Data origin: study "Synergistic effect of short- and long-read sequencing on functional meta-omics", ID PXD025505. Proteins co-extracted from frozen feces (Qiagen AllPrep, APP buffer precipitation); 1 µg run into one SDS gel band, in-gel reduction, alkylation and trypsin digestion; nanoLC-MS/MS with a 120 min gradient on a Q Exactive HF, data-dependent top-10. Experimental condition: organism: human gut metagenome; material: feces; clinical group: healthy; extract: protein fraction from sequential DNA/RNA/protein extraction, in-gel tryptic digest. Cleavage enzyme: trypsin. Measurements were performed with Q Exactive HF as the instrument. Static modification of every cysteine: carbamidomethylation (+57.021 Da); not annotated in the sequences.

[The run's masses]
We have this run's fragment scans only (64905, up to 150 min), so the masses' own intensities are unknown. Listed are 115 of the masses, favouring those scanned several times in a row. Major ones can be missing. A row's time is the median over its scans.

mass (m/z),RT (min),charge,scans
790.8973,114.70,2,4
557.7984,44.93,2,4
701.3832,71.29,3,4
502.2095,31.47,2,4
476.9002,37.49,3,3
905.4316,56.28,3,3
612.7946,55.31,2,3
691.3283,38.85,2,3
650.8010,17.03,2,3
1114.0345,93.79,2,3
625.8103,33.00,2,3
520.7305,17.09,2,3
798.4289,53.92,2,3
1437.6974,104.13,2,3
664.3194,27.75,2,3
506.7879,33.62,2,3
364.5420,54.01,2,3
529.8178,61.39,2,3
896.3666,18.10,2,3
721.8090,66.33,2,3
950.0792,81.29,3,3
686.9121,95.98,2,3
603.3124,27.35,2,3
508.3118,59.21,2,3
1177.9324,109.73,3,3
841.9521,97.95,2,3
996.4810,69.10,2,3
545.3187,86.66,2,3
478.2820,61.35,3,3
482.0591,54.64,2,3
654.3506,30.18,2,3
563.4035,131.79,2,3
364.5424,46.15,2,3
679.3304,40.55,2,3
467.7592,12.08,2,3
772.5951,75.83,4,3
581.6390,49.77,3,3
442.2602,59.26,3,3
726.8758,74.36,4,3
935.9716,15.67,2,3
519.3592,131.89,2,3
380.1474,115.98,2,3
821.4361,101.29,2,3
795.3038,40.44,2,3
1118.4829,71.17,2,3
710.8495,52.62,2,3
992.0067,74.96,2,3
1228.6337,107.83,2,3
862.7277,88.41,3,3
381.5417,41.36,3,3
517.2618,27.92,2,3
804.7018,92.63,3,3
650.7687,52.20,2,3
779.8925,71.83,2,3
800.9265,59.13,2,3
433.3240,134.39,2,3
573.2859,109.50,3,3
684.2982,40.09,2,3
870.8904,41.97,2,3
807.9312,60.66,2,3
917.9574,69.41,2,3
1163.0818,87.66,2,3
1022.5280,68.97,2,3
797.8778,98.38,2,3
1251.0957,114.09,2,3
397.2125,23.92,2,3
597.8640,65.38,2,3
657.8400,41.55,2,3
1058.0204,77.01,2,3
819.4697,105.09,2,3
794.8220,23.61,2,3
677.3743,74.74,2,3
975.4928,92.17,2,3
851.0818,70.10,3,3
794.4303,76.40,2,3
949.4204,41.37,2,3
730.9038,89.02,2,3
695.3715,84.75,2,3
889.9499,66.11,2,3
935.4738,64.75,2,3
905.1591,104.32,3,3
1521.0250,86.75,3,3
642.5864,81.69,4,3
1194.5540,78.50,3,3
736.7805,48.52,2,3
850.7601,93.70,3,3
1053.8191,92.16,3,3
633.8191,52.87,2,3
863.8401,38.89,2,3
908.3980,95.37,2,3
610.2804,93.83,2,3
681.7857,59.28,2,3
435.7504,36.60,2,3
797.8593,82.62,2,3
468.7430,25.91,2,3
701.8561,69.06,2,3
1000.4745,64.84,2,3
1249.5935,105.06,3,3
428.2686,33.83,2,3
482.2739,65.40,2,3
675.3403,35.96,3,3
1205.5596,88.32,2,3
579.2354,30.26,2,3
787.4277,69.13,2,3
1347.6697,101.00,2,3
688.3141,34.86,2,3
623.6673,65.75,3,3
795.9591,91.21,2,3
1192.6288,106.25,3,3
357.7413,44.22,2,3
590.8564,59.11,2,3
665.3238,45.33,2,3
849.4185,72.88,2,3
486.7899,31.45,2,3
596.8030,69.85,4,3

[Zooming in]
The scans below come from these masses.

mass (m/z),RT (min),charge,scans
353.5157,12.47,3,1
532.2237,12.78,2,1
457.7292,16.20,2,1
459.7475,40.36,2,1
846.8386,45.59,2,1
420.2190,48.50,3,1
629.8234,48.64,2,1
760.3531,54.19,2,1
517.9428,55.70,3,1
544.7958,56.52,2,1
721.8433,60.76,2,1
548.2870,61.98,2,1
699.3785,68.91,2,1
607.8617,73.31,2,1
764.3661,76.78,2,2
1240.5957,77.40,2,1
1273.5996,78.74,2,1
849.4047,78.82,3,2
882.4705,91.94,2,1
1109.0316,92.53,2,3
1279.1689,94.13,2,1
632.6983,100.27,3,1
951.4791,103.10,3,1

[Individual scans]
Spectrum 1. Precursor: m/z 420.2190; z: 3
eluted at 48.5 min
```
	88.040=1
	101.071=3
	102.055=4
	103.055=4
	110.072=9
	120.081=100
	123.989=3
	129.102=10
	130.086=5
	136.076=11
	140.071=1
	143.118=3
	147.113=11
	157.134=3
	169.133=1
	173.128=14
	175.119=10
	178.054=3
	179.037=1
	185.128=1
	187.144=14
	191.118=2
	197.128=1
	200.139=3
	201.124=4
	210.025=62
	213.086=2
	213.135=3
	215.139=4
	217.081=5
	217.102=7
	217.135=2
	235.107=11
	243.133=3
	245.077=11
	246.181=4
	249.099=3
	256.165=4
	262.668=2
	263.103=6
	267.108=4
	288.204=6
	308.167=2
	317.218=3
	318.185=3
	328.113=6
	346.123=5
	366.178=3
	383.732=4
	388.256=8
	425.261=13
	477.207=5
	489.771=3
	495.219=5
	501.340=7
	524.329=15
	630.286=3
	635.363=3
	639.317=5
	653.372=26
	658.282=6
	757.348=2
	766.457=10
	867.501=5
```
Labelled peaks: {"88.040": "immonium D", "102.055": "immonium E", "110.072": "immonium H", "120.081": "immonium F", "175.119": "y1", "187.144": "internal-TI-CO", "197.128": "internal-TI-H2O", "213.135": "y3++", "215.139": "internal-TI", "217.081": "internal-DE-CO", "235.107": "a2", "243.133": "internal-IE", "245.077": "internal-DE", "262.668": "y4++", "263.103": "b2", "288.204": "y2", "318.185": "y5-H2O++", "328.113": "internal-DET-H2O", "346.123": "internal-DET", "366.178": "internal-EVH", "383.732": "y6++", "425.261": "y3", "489.771": "y8-H2O++", "524.329": "y4", "635.363": "y5-H2O", "653.372": "y5", "766.457": "y6", "867.501": "y7"}
Top hit: FDETIEVHIR
Estimated confidence: 99%
Other contenders: none

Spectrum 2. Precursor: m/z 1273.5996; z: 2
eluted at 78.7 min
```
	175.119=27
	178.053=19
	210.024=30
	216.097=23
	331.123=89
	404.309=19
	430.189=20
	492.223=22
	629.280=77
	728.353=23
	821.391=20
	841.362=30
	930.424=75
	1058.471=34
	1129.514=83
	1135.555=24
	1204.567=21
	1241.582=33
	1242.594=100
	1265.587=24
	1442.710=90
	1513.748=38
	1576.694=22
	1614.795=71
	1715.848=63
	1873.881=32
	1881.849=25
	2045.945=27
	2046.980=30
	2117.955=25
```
Labelled peaks: {"175.119": "y1", "216.097": "b2", "331.123": "b3", "430.189": "b4", "492.223": "y4", "629.280": "y5", "728.353": "y6", "841.362": "y7-H2O", "930.424": "y8", "1058.471": "y9", "1129.514": "y10", "1242.594": "y11", "1442.710": "y13", "1513.748": "y14", "1614.795": "y15", "1715.848": "y16", "1873.881": "y18", "2045.945": "y20"}
Top hit: TNDVAGDGTTTATVLAQAMVHEGMR
Estimated confidence: 99%
Other contenders: none

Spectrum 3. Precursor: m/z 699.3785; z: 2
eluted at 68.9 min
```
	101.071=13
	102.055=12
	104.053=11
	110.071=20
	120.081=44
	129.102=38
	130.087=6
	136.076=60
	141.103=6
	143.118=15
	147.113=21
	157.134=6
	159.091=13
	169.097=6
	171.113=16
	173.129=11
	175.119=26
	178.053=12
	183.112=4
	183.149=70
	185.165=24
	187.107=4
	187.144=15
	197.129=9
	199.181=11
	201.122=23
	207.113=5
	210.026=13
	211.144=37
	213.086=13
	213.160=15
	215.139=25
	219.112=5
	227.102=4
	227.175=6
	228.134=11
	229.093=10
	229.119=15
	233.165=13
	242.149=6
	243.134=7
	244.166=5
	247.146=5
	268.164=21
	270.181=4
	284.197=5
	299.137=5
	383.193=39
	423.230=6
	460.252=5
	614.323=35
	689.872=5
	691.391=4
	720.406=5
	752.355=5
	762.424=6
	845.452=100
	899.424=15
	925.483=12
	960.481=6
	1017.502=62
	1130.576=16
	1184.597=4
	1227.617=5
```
Labelled peaks: {"102.055": "immonium E", "104.053": "immonium M", "143.118": "a2", "171.113": "b2", "175.119": "y1", "268.164": "b3", "383.193": "internal-PLGD", "423.230": "y7++", "614.323": "y11++", "845.452": "y7", "960.481": "y8", "1017.502": "y9", "1130.576": "y10"}
Top hit: VAPLGDPMELTVR
Estimated confidence: 99%
Other contenders: none

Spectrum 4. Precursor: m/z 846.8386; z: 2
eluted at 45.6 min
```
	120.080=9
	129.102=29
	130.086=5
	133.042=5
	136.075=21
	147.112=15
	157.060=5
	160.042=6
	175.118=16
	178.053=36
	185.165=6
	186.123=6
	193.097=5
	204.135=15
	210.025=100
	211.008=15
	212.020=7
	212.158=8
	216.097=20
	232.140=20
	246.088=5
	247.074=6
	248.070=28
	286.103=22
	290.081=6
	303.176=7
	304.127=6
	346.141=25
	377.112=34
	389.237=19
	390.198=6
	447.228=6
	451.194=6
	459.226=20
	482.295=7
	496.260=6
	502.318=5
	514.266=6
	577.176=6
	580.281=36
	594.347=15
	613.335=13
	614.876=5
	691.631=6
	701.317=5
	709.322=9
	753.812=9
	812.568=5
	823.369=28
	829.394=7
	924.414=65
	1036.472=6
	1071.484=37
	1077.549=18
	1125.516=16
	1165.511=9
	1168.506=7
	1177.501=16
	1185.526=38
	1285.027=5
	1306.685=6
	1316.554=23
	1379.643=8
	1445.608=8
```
Labelled peaks: {"120.080": "immonium F", "133.042": "immonium C(cam)", "136.075": "immonium Y", "175.118": "y1", "232.140": "y2", "248.070": "b2", "303.176": "y3", "377.112": "b3", "580.281": "y6", "709.322": "y7", "823.369": "y8", "924.414": "y9", "1071.484": "y10", "1168.506": "y11-NH3", "1185.526": "y11", "1316.554": "y12", "1445.608": "y13"}
Top hit: SCEMNFTNEGGYAGR
Estimated confidence: 99%
Other contenders: none

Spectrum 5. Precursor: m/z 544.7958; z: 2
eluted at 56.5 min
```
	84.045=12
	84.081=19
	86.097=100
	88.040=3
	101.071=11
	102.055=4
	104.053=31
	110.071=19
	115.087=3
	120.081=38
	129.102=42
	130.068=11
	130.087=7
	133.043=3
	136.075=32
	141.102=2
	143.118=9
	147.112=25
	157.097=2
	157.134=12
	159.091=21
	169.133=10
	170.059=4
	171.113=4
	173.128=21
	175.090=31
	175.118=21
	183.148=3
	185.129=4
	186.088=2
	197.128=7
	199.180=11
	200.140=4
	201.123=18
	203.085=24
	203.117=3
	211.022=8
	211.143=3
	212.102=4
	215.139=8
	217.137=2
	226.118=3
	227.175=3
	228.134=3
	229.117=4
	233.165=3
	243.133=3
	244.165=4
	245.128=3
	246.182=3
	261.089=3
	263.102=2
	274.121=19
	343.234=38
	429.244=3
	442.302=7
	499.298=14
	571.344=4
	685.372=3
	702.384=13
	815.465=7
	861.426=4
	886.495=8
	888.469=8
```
Labelled peaks: {"84.045": "immonium E-H2O", "84.081": "immonium K-NH3", "86.097": "immonium L/I", "102.055": "immonium E", "104.053": "immonium M", "129.102": "y1-H2O", "130.087": "y1-NH3", "147.112": "y1", "157.134": "internal-AL-CO", "169.133": "internal-VP-CO", "175.090": "a2", "185.129": "internal-AL", "197.128": "internal-VP", "201.123": "internal-EV-CO", "203.085": "b2", "229.117": "internal-EV", "246.182": "y2", "261.089": "internal-ME", "274.121": "b3", "343.234": "y3", "442.302": "y4", "571.344": "y5", "702.384": "y6", "815.465": "y7"}
Top hit: MAALMEVPVK
Estimated confidence: 99%
Other contenders: none

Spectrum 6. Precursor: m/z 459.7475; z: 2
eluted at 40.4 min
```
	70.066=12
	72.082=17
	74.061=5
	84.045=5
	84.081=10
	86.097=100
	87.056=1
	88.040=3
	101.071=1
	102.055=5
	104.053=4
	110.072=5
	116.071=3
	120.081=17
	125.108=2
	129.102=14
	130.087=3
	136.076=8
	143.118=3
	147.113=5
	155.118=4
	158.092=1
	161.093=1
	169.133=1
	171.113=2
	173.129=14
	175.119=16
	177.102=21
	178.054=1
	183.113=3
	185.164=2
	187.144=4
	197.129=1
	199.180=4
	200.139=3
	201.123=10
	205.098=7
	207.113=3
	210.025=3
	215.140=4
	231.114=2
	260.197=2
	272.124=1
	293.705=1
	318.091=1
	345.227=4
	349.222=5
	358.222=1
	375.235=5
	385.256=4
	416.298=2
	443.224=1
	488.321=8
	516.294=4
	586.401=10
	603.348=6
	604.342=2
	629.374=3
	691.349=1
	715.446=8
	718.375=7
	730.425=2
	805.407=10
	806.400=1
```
Labelled peaks: {"86.097": "immonium L/I", "88.040": "immonium D", "158.092": "y1-NH3", "173.129": "a2", "175.119": "y1", "183.113": "b2-H2O", "201.123": "b2", "318.091": "internal-SDD", "375.235": "y3", "488.321": "y4", "603.348": "y5", "718.375": "y6", "805.407": "y7"}
Top hit: LSDDISLR
Estimated confidence: 99%
Other contenders: none

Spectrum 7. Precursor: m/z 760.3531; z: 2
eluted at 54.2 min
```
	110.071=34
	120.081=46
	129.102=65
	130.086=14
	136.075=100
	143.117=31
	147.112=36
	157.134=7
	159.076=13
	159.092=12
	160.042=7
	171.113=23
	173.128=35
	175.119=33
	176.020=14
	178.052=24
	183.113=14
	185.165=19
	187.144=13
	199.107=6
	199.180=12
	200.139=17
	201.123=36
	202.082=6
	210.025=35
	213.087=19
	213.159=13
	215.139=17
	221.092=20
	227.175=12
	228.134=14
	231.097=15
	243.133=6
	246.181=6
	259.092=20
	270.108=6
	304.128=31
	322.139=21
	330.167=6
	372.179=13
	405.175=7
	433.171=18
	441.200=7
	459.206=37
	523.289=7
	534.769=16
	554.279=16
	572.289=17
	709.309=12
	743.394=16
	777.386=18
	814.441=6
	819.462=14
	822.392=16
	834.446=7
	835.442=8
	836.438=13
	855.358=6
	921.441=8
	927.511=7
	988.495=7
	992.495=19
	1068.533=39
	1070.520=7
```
Labelled peaks: {"129.102": "y1-H2O", "130.086": "y1-NH3", "136.075": "immonium Y", "147.112": "y1", "221.092": "b2", "246.181": "y2", "270.108": "internal-PDG", "304.128": "b3-H2O", "322.139": "b3", "433.171": "b4-H2O", "523.289": "y4", "534.769": "y9++", "1068.533": "y9"}
Top hit: YGTEPDGYINYVK as its M+1 isotope
Estimated confidence: 45%
Other contenders: none

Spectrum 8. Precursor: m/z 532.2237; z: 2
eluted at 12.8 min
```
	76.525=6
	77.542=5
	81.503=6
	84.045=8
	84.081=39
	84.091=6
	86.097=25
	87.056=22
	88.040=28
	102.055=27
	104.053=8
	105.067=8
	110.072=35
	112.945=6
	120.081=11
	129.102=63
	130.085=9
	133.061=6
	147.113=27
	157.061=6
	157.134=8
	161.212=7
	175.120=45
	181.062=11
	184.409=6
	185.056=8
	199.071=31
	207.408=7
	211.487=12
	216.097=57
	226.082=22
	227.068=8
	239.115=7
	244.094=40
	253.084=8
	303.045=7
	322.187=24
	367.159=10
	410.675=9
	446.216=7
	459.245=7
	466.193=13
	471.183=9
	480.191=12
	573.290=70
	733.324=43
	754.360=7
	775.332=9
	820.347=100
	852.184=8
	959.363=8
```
Labelled peaks: {"84.045": "immonium E-H2O", "87.056": "a1", "102.055": "immonium E", "110.072": "immonium H", "120.081": "immonium F", "175.120": "y1", "216.097": "a2", "226.082": "b2-H2O", "227.068": "b2-NH3", "244.094": "b2", "322.187": "y2", "367.159": "y6++", "410.675": "y7++", "459.245": "y3", "466.193": "y8-H2O++", "573.290": "y5", "733.324": "y6", "820.347": "y7"}
Top hit: NESCGGHFR
Estimated confidence: 99%
Other contenders: none

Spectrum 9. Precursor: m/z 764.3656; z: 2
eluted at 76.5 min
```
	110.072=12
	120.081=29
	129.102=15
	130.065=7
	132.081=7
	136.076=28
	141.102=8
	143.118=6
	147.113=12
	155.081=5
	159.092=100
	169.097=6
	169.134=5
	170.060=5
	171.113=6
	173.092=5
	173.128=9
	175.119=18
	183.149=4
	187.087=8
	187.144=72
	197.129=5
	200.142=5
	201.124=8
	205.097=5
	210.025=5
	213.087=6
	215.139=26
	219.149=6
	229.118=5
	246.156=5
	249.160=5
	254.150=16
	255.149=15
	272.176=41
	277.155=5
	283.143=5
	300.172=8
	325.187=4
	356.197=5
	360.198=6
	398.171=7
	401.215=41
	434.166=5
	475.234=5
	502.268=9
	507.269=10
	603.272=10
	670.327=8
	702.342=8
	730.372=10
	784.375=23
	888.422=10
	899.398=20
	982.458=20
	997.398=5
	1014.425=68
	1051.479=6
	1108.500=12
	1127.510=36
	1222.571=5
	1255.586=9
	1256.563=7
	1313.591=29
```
Labelled peaks: {"120.081": "immonium F", "136.076": "immonium Y", "159.092": "immonium W", "175.119": "y1", "187.144": "a2", "197.129": "b2-H2O", "201.124": "internal-ID-CO", "215.139": "b2", "229.118": "internal-ID", "246.156": "y2", "272.176": "internal-IW-CO", "300.172": "internal-IW", "360.198": "y3", "401.215": "b3", "507.269": "y4", "670.327": "y5", "784.375": "y6", "899.398": "y7", "997.398": "y8-NH3", "1014.425": "y8", "1127.510": "y9", "1313.591": "y10"}
Top hit: TIWIDDNYFNAR
Estimated confidence: 99%
Other contenders: none

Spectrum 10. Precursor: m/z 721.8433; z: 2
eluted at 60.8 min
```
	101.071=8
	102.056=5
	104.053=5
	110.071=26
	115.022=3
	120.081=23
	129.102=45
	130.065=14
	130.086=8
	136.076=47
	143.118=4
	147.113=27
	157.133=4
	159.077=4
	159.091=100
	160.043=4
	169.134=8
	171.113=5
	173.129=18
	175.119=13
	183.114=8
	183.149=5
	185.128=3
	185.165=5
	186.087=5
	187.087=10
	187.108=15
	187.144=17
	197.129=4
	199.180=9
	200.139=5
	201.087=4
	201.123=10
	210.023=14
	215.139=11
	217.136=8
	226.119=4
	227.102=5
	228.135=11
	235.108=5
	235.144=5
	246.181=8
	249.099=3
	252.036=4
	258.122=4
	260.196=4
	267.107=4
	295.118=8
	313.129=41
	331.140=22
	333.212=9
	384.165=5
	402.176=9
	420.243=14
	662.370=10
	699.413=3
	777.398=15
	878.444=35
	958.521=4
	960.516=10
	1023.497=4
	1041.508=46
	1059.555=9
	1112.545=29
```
Labelled peaks: none made
Top hit: unknown

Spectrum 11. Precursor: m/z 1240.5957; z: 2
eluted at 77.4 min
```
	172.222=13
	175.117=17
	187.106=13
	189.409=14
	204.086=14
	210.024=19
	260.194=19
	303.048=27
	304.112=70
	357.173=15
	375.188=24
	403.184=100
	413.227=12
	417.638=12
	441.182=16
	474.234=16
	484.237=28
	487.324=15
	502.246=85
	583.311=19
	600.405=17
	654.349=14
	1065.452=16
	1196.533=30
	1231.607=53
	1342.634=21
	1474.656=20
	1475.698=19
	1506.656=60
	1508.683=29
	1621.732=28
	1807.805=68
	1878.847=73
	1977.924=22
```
Labelled peaks: none made
Top hit: unknown

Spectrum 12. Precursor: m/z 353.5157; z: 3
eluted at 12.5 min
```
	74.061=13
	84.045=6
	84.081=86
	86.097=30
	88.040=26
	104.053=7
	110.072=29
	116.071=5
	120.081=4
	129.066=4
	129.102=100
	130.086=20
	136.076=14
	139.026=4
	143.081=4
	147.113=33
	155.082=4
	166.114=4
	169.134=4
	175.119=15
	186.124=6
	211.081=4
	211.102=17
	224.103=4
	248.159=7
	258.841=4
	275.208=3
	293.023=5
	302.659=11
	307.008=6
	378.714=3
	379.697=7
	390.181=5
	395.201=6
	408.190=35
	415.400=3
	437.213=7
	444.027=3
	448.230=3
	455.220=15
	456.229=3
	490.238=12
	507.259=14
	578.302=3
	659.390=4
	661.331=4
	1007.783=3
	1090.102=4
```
Labelled peaks: {"74.061": "y1++", "84.081": "immonium K-NH3", "88.040": "a1", "116.071": "y2-NH3++", "129.102": "y1-H2O", "130.086": "y1-NH3", "147.113": "y1", "248.159": "y2", "302.659": "y5++", "379.697": "y7++", "390.181": "y3-H2O", "408.190": "y3", "437.213": "b5-H2O", "455.220": "b5", "490.238": "y4-NH3", "507.259": "y4", "661.331": "y6"}
Top hit: DGKPGPVCTK
Estimated confidence: 99%
Other contenders: none

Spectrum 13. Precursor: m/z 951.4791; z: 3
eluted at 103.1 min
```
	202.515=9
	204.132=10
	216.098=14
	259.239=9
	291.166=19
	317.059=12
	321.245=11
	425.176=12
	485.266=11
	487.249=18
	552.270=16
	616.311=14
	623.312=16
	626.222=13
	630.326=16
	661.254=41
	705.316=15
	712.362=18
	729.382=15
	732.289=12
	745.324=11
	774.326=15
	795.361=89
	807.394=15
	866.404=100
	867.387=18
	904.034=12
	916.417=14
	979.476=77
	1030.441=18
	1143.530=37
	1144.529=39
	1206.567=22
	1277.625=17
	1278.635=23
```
Labelled peaks: {"204.132": "y2", "216.098": "internal-NT", "291.166": "y3", "485.266": "b5", "552.270": "y5", "616.311": "b6", "623.312": "y6", "630.326": "y13-H2O++", "712.362": "b7-NH3", "729.382": "b7", "795.361": "y8", "866.404": "y9", "979.476": "y10", "1143.530": "b11-NH3", "1144.529": "b11-NH3 13C", "1277.625": "y13", "1278.635": "y13 13C"}
Top hit: AVVNTMLPGNYGGDALANLIAGDANFSGK as its M+2 isotope
Estimated confidence: 85%
Other contenders: none

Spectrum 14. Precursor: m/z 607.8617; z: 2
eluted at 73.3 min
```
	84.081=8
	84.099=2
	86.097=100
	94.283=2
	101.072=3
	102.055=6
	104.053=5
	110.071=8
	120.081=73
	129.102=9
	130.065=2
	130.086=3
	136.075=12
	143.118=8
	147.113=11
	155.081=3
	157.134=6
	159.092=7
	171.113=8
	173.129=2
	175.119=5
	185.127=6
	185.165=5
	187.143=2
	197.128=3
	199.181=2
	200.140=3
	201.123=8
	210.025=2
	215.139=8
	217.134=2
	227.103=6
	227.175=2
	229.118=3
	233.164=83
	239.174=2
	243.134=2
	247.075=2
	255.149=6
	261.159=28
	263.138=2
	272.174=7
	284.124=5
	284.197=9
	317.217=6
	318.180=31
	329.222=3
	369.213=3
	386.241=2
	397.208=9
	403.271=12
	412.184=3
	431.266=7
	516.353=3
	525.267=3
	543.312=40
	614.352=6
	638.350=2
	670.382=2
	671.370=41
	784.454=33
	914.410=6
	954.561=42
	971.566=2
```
Labelled peaks: {"84.081": "immonium K-NH3", "86.097": "immonium L/I", "102.055": "immonium E", "120.081": "immonium F", "129.102": "y1-H2O", "130.086": "y1-NH3", "143.118": "internal-IG-CO", "147.113": "y1", "171.113": "internal-IG", "199.181": "internal-LL-CO", "227.103": "internal-PE", "227.175": "internal-LL", "233.164": "a2", "261.159": "b2", "284.124": "internal-PEG", "284.197": "internal-IGL", "317.217": "y3", "318.180": "b3", "397.208": "internal-PEGI", "403.271": "a4", "431.266": "b4", "543.312": "y5", "614.352": "y6", "671.370": "y7", "784.454": "y8", "954.561": "y10"}
Top hit: FIGLLGAPEGIK
Estimated confidence: 99%
Other contenders: none

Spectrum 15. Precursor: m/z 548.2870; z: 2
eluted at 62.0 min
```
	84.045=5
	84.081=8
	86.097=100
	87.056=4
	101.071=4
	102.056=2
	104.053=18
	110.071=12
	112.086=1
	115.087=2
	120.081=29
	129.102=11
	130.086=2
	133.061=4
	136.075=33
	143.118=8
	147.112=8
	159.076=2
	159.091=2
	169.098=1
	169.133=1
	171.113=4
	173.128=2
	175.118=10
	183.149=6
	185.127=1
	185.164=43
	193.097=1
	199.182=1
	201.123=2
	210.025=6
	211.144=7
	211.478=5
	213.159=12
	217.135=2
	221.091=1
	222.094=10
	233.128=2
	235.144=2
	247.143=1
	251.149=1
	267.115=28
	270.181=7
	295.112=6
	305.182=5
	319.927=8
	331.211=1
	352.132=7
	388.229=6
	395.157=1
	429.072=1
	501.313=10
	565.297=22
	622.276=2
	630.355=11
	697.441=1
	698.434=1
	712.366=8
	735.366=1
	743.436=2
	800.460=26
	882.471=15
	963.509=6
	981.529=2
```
Labelled peaks: {"84.045": "immonium E-H2O", "86.097": "immonium L/I", "102.056": "immonium E", "104.053": "immonium M", "112.086": "immonium R-NH3", "136.075": "immonium Y", "143.118": "internal-GL-CO", "171.113": "internal-GL", "175.118": "y1", "193.097": "internal-YG-CO", "221.091": "internal-YG", "267.115": "a2", "295.112": "b2", "331.211": "y3", "352.132": "b3", "388.229": "y4", "501.313": "y5", "630.355": "y6", "743.436": "y7", "800.460": "y8"}
Top hit: MYGLELGGVR as its M+1 isotope
Estimated confidence: 99%
Other contenders: none

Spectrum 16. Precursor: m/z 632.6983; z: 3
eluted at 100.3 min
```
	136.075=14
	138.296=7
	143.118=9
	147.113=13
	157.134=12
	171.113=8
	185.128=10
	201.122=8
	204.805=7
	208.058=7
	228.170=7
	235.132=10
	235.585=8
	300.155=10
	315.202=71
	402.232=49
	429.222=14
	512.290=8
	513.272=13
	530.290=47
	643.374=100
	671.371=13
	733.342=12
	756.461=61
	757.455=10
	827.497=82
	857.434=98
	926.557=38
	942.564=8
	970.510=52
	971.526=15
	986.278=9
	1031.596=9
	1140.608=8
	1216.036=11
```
Labelled peaks: {"143.118": "internal-VA-CO", "147.113": "y1", "157.134": "internal-IA-CO", "171.113": "internal-VA", "185.128": "internal-IA", "201.122": "y2-NH3", "300.155": "internal-IAD", "315.202": "y3", "402.232": "y4", "429.222": "b8++", "513.272": "y5-NH3", "530.290": "y5", "643.374": "y6", "671.371": "b6", "756.461": "y7", "827.497": "y8", "857.434": "b8", "926.557": "y9", "970.510": "b9", "1140.608": "b11"}
Top hit: SKNEVIADIVALLQSPAK
Estimated confidence: 99%
Other contenders: none

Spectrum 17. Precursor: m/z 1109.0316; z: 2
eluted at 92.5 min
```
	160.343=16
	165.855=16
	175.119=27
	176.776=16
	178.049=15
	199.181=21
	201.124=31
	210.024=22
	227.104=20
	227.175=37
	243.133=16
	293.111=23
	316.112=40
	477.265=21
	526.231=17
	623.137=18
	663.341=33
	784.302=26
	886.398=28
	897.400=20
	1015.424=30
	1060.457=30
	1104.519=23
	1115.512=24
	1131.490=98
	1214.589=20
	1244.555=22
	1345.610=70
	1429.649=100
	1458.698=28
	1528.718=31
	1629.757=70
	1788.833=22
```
Labelled peaks: {"175.119": "y1", "201.124": "b2", "784.302": "y6", "886.398": "y15-NH3++", "897.400": "y7", "1060.457": "y8", "1131.490": "y9", "1244.555": "y10", "1345.610": "y11", "1458.698": "y12", "1788.833": "y15"}
Top hit: SIIDDNTLTIAYLSDDEYR
Estimated confidence: 99%
Other contenders: none

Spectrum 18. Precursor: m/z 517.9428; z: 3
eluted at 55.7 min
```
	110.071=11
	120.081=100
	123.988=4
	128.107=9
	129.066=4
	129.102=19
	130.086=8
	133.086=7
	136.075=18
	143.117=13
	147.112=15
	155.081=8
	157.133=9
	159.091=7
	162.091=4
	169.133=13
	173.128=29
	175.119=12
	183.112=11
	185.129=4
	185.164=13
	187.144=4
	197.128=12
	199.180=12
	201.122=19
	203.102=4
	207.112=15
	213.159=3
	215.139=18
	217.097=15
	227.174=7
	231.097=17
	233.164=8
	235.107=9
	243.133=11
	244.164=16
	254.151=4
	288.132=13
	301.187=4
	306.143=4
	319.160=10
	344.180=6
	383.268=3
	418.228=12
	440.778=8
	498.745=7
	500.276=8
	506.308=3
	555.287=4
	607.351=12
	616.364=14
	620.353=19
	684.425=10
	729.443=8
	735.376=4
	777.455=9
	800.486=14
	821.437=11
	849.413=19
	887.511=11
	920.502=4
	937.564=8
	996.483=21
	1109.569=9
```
Labelled peaks: {"120.081": "immonium F", "129.102": "y1-H2O", "130.086": "y1-NH3", "136.075": "immonium Y", "147.112": "y1", "173.128": "a2", "183.112": "b2-H2O", "201.122": "b2", "301.187": "y3", "344.180": "internal-TEL", "498.745": "y8++", "555.287": "y9++", "620.353": "y5", "735.376": "y6", "849.413": "y7", "996.483": "y8", "1109.569": "y9"}
Top hit: VTELLFNDYRPGK
Estimated confidence: 99%
Other contenders: none

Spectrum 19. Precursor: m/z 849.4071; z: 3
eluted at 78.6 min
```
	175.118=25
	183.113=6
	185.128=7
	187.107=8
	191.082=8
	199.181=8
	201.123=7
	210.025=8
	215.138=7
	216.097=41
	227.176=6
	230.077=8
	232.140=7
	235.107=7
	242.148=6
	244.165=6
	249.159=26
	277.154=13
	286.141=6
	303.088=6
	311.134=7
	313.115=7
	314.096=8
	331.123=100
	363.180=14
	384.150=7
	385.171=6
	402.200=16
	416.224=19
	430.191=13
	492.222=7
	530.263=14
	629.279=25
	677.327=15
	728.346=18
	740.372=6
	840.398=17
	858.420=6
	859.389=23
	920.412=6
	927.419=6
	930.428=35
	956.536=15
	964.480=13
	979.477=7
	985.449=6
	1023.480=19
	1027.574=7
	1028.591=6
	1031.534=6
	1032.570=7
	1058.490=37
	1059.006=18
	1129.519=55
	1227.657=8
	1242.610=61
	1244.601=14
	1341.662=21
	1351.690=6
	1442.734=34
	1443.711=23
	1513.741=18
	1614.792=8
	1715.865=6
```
Same neutral mass as scan 2, at another charge and at about the same time. Recurring here: that scan's y8, y9, y10, y11, y13, y14, y15 and y16.
Labelled peaks: {"175.118": "y1", "183.113": "internal-TV-H2O", "185.128": "internal-LA", "201.123": "internal-TV", "216.097": "b2", "230.077": "internal-ND", "286.141": "internal-DVA", "313.115": "b3-H2O", "314.096": "b3-NH3", "331.123": "b3", "363.180": "y3", "402.200": "a4", "430.191": "b4", "492.222": "y4", "629.279": "y5", "728.346": "y6", "858.420": "y16++", "859.389": "y7", "930.428": "y8", "1023.480": "y20++", "1058.490": "y9", "1059.006": "y21++", "1129.519": "y10", "1242.610": "y11", "1341.662": "y12", "1442.734": "y13", "1513.741": "y14", "1614.792": "y15", "1715.865": "y16"}
Top hit: TNDVAGDGTTTATVLAQAMVHEGMR
Estimated confidence: 99%
Other contenders: none

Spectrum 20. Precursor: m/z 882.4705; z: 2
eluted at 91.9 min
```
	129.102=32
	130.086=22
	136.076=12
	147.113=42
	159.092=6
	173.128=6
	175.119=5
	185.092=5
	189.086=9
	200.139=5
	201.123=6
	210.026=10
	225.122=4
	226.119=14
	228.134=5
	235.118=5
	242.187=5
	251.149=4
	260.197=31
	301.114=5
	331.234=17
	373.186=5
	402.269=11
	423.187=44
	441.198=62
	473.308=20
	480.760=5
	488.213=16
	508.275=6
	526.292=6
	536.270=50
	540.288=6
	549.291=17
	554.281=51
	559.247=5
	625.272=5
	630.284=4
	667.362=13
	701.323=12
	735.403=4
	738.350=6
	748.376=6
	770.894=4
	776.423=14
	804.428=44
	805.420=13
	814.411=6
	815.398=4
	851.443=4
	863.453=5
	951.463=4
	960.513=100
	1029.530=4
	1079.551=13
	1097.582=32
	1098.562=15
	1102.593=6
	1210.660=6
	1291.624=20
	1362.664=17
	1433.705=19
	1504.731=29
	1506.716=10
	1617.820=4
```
Labelled peaks: {"129.102": "y1-H2O", "130.086": "y1-NH3", "147.113": "y1", "225.122": "b2", "226.119": "internal-PQ", "235.118": "internal-HP", "242.187": "y2-H2O", "251.149": "internal-LH", "260.197": "y2", "331.234": "y3", "373.186": "internal-PQF", "402.269": "y4", "423.187": "b4-H2O", "441.198": "b4", "473.308": "y5", "480.760": "y9++", "488.213": "internal-PQFD", "536.270": "b5-H2O", "540.288": "y10-H2O++", "549.291": "y10++", "554.281": "b5", "559.247": "internal-PQFDA", "630.284": "internal-PQFDAA", "667.362": "b6", "735.403": "y7", "776.423": "a7", "804.428": "b7", "863.453": "y8", "960.513": "y9", "1029.530": "b9", "1079.551": "y10-H2O", "1097.582": "y10", "1210.660": "y11", "1291.624": "b11", "1362.664": "b12", "1433.705": "b13", "1504.731": "b14", "1617.820": "b15"}
Top hit: [Gln->pyro-Glu]-QLDTLLHPQFDAAALK
Estimated confidence: 99%
Other contenders: none

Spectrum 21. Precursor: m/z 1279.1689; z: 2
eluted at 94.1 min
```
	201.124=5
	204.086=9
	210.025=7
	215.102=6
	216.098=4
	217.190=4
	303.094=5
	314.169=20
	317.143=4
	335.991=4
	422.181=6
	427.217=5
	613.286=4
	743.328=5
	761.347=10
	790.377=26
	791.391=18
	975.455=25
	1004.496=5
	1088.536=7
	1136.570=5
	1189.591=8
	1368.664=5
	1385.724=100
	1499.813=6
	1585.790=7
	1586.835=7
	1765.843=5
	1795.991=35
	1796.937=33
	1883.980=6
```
Labelled peaks: none made
Top hit: unidentified

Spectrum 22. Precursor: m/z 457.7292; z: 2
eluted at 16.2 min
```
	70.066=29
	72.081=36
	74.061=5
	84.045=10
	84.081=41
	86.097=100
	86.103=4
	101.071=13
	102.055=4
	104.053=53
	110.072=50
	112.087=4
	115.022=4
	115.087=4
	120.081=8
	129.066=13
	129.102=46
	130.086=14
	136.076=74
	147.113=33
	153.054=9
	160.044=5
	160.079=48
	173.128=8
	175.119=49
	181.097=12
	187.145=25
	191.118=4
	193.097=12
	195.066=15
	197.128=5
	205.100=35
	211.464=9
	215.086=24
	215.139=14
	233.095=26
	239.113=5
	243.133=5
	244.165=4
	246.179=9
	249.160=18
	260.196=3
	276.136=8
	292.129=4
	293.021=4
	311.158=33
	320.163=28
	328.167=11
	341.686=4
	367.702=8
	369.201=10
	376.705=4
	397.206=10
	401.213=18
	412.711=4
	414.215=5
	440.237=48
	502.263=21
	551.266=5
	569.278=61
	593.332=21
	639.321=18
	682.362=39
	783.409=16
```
Labelled peaks: {"74.061": "immonium T", "84.045": "immonium E-H2O", "86.097": "immonium L/I", "101.071": "internal-AG-CO", "102.055": "immonium E", "104.053": "immonium M", "110.072": "immonium H", "112.087": "immonium R-NH3", "129.066": "internal-AG", "175.119": "y1", "187.145": "internal-TI-CO", "197.128": "internal-TI-H2O", "205.100": "a2", "215.086": "b2-H2O", "215.139": "internal-TI", "233.095": "b2", "243.133": "internal-IE", "276.136": "y5-H2O++", "328.167": "b3-H2O", "341.686": "y6++", "369.201": "y3", "440.237": "y4", "551.266": "y5-H2O", "569.278": "y5", "682.362": "y6", "783.409": "y7"}
Top hit: MTIEAGHR
Estimated confidence: 95%
Other contenders: none

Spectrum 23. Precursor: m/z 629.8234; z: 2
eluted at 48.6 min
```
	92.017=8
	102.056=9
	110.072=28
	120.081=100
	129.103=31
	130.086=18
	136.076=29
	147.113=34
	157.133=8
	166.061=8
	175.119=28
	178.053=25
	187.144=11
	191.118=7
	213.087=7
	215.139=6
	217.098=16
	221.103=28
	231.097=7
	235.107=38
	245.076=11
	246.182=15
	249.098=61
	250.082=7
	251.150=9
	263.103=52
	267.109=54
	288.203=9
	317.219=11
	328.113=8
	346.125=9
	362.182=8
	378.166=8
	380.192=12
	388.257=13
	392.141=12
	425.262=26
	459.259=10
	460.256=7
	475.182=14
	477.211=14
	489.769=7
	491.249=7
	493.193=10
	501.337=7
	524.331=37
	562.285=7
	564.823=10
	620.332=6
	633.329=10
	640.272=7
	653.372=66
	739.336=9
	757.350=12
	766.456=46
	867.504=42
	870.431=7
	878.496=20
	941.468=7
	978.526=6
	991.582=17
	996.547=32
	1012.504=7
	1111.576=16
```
Same neutral mass as scan 1, in a different charge state and at about the same time. The peaks in common include scan 1's b2, y1, y2, y3, y4, y5, y6 and y7.
Labelled peaks: {"102.056": "immonium E", "110.072": "immonium H", "120.081": "immonium F", "175.119": "y1", "187.144": "internal-TI-CO", "213.087": "internal-ET-H2O", "215.139": "internal-TI", "231.097": "internal-ET", "235.107": "a2", "245.076": "internal-DE", "251.150": "internal-HI", "263.103": "b2", "288.203": "y2", "328.113": "internal-DET-H2O", "346.125": "internal-DET", "392.141": "b3", "425.262": "y3", "475.182": "b4-H2O", "489.769": "y8-H2O++", "493.193": "b4", "524.331": "y4", "653.372": "y5", "766.456": "y6", "867.504": "y7", "996.547": "y8", "1111.576": "y9"}
Top hit: FDETIEVHIR
Estimated confidence: 99%
Other contenders: none

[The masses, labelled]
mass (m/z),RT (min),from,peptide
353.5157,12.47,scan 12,DGKPGPVCTK
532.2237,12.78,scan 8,NESCGGHFR
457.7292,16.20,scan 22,MTIEAGHR
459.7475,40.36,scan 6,LSDDISLR
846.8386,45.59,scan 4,SCEMNFTNEGGYAGR
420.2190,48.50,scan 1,FDETIEVHIR
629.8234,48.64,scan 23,FDETIEVHIR
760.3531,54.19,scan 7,YGTEPDGYINYVK as its M+1 isotope (only a guess)
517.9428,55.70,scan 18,VTELLFNDYRPGK
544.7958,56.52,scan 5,MAALMEVPVK
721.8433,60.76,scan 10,unlabelled
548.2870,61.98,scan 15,MYGLELGGVR as its M+1 isotope
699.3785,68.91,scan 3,VAPLGDPMELTVR
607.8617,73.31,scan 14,FIGLLGAPEGIK
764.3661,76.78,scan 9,TIWIDDNYFNAR
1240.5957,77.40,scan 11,unlabelled
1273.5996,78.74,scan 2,TNDVAGDGTTTATVLAQAMVHEGMR
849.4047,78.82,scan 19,TNDVAGDGTTTATVLAQAMVHEGMR
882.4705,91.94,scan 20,[Gln->pyro-Glu]-QLDTLLHPQFDAAALK
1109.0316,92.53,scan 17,SIIDDNTLTIAYLSDDEYR
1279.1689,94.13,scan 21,unlabelled
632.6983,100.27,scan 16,SKNEVIADIVALLQSPAK
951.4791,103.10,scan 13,AVVNTMLPGNYGGDALANLIAGDANFSGK as its M+2 isotope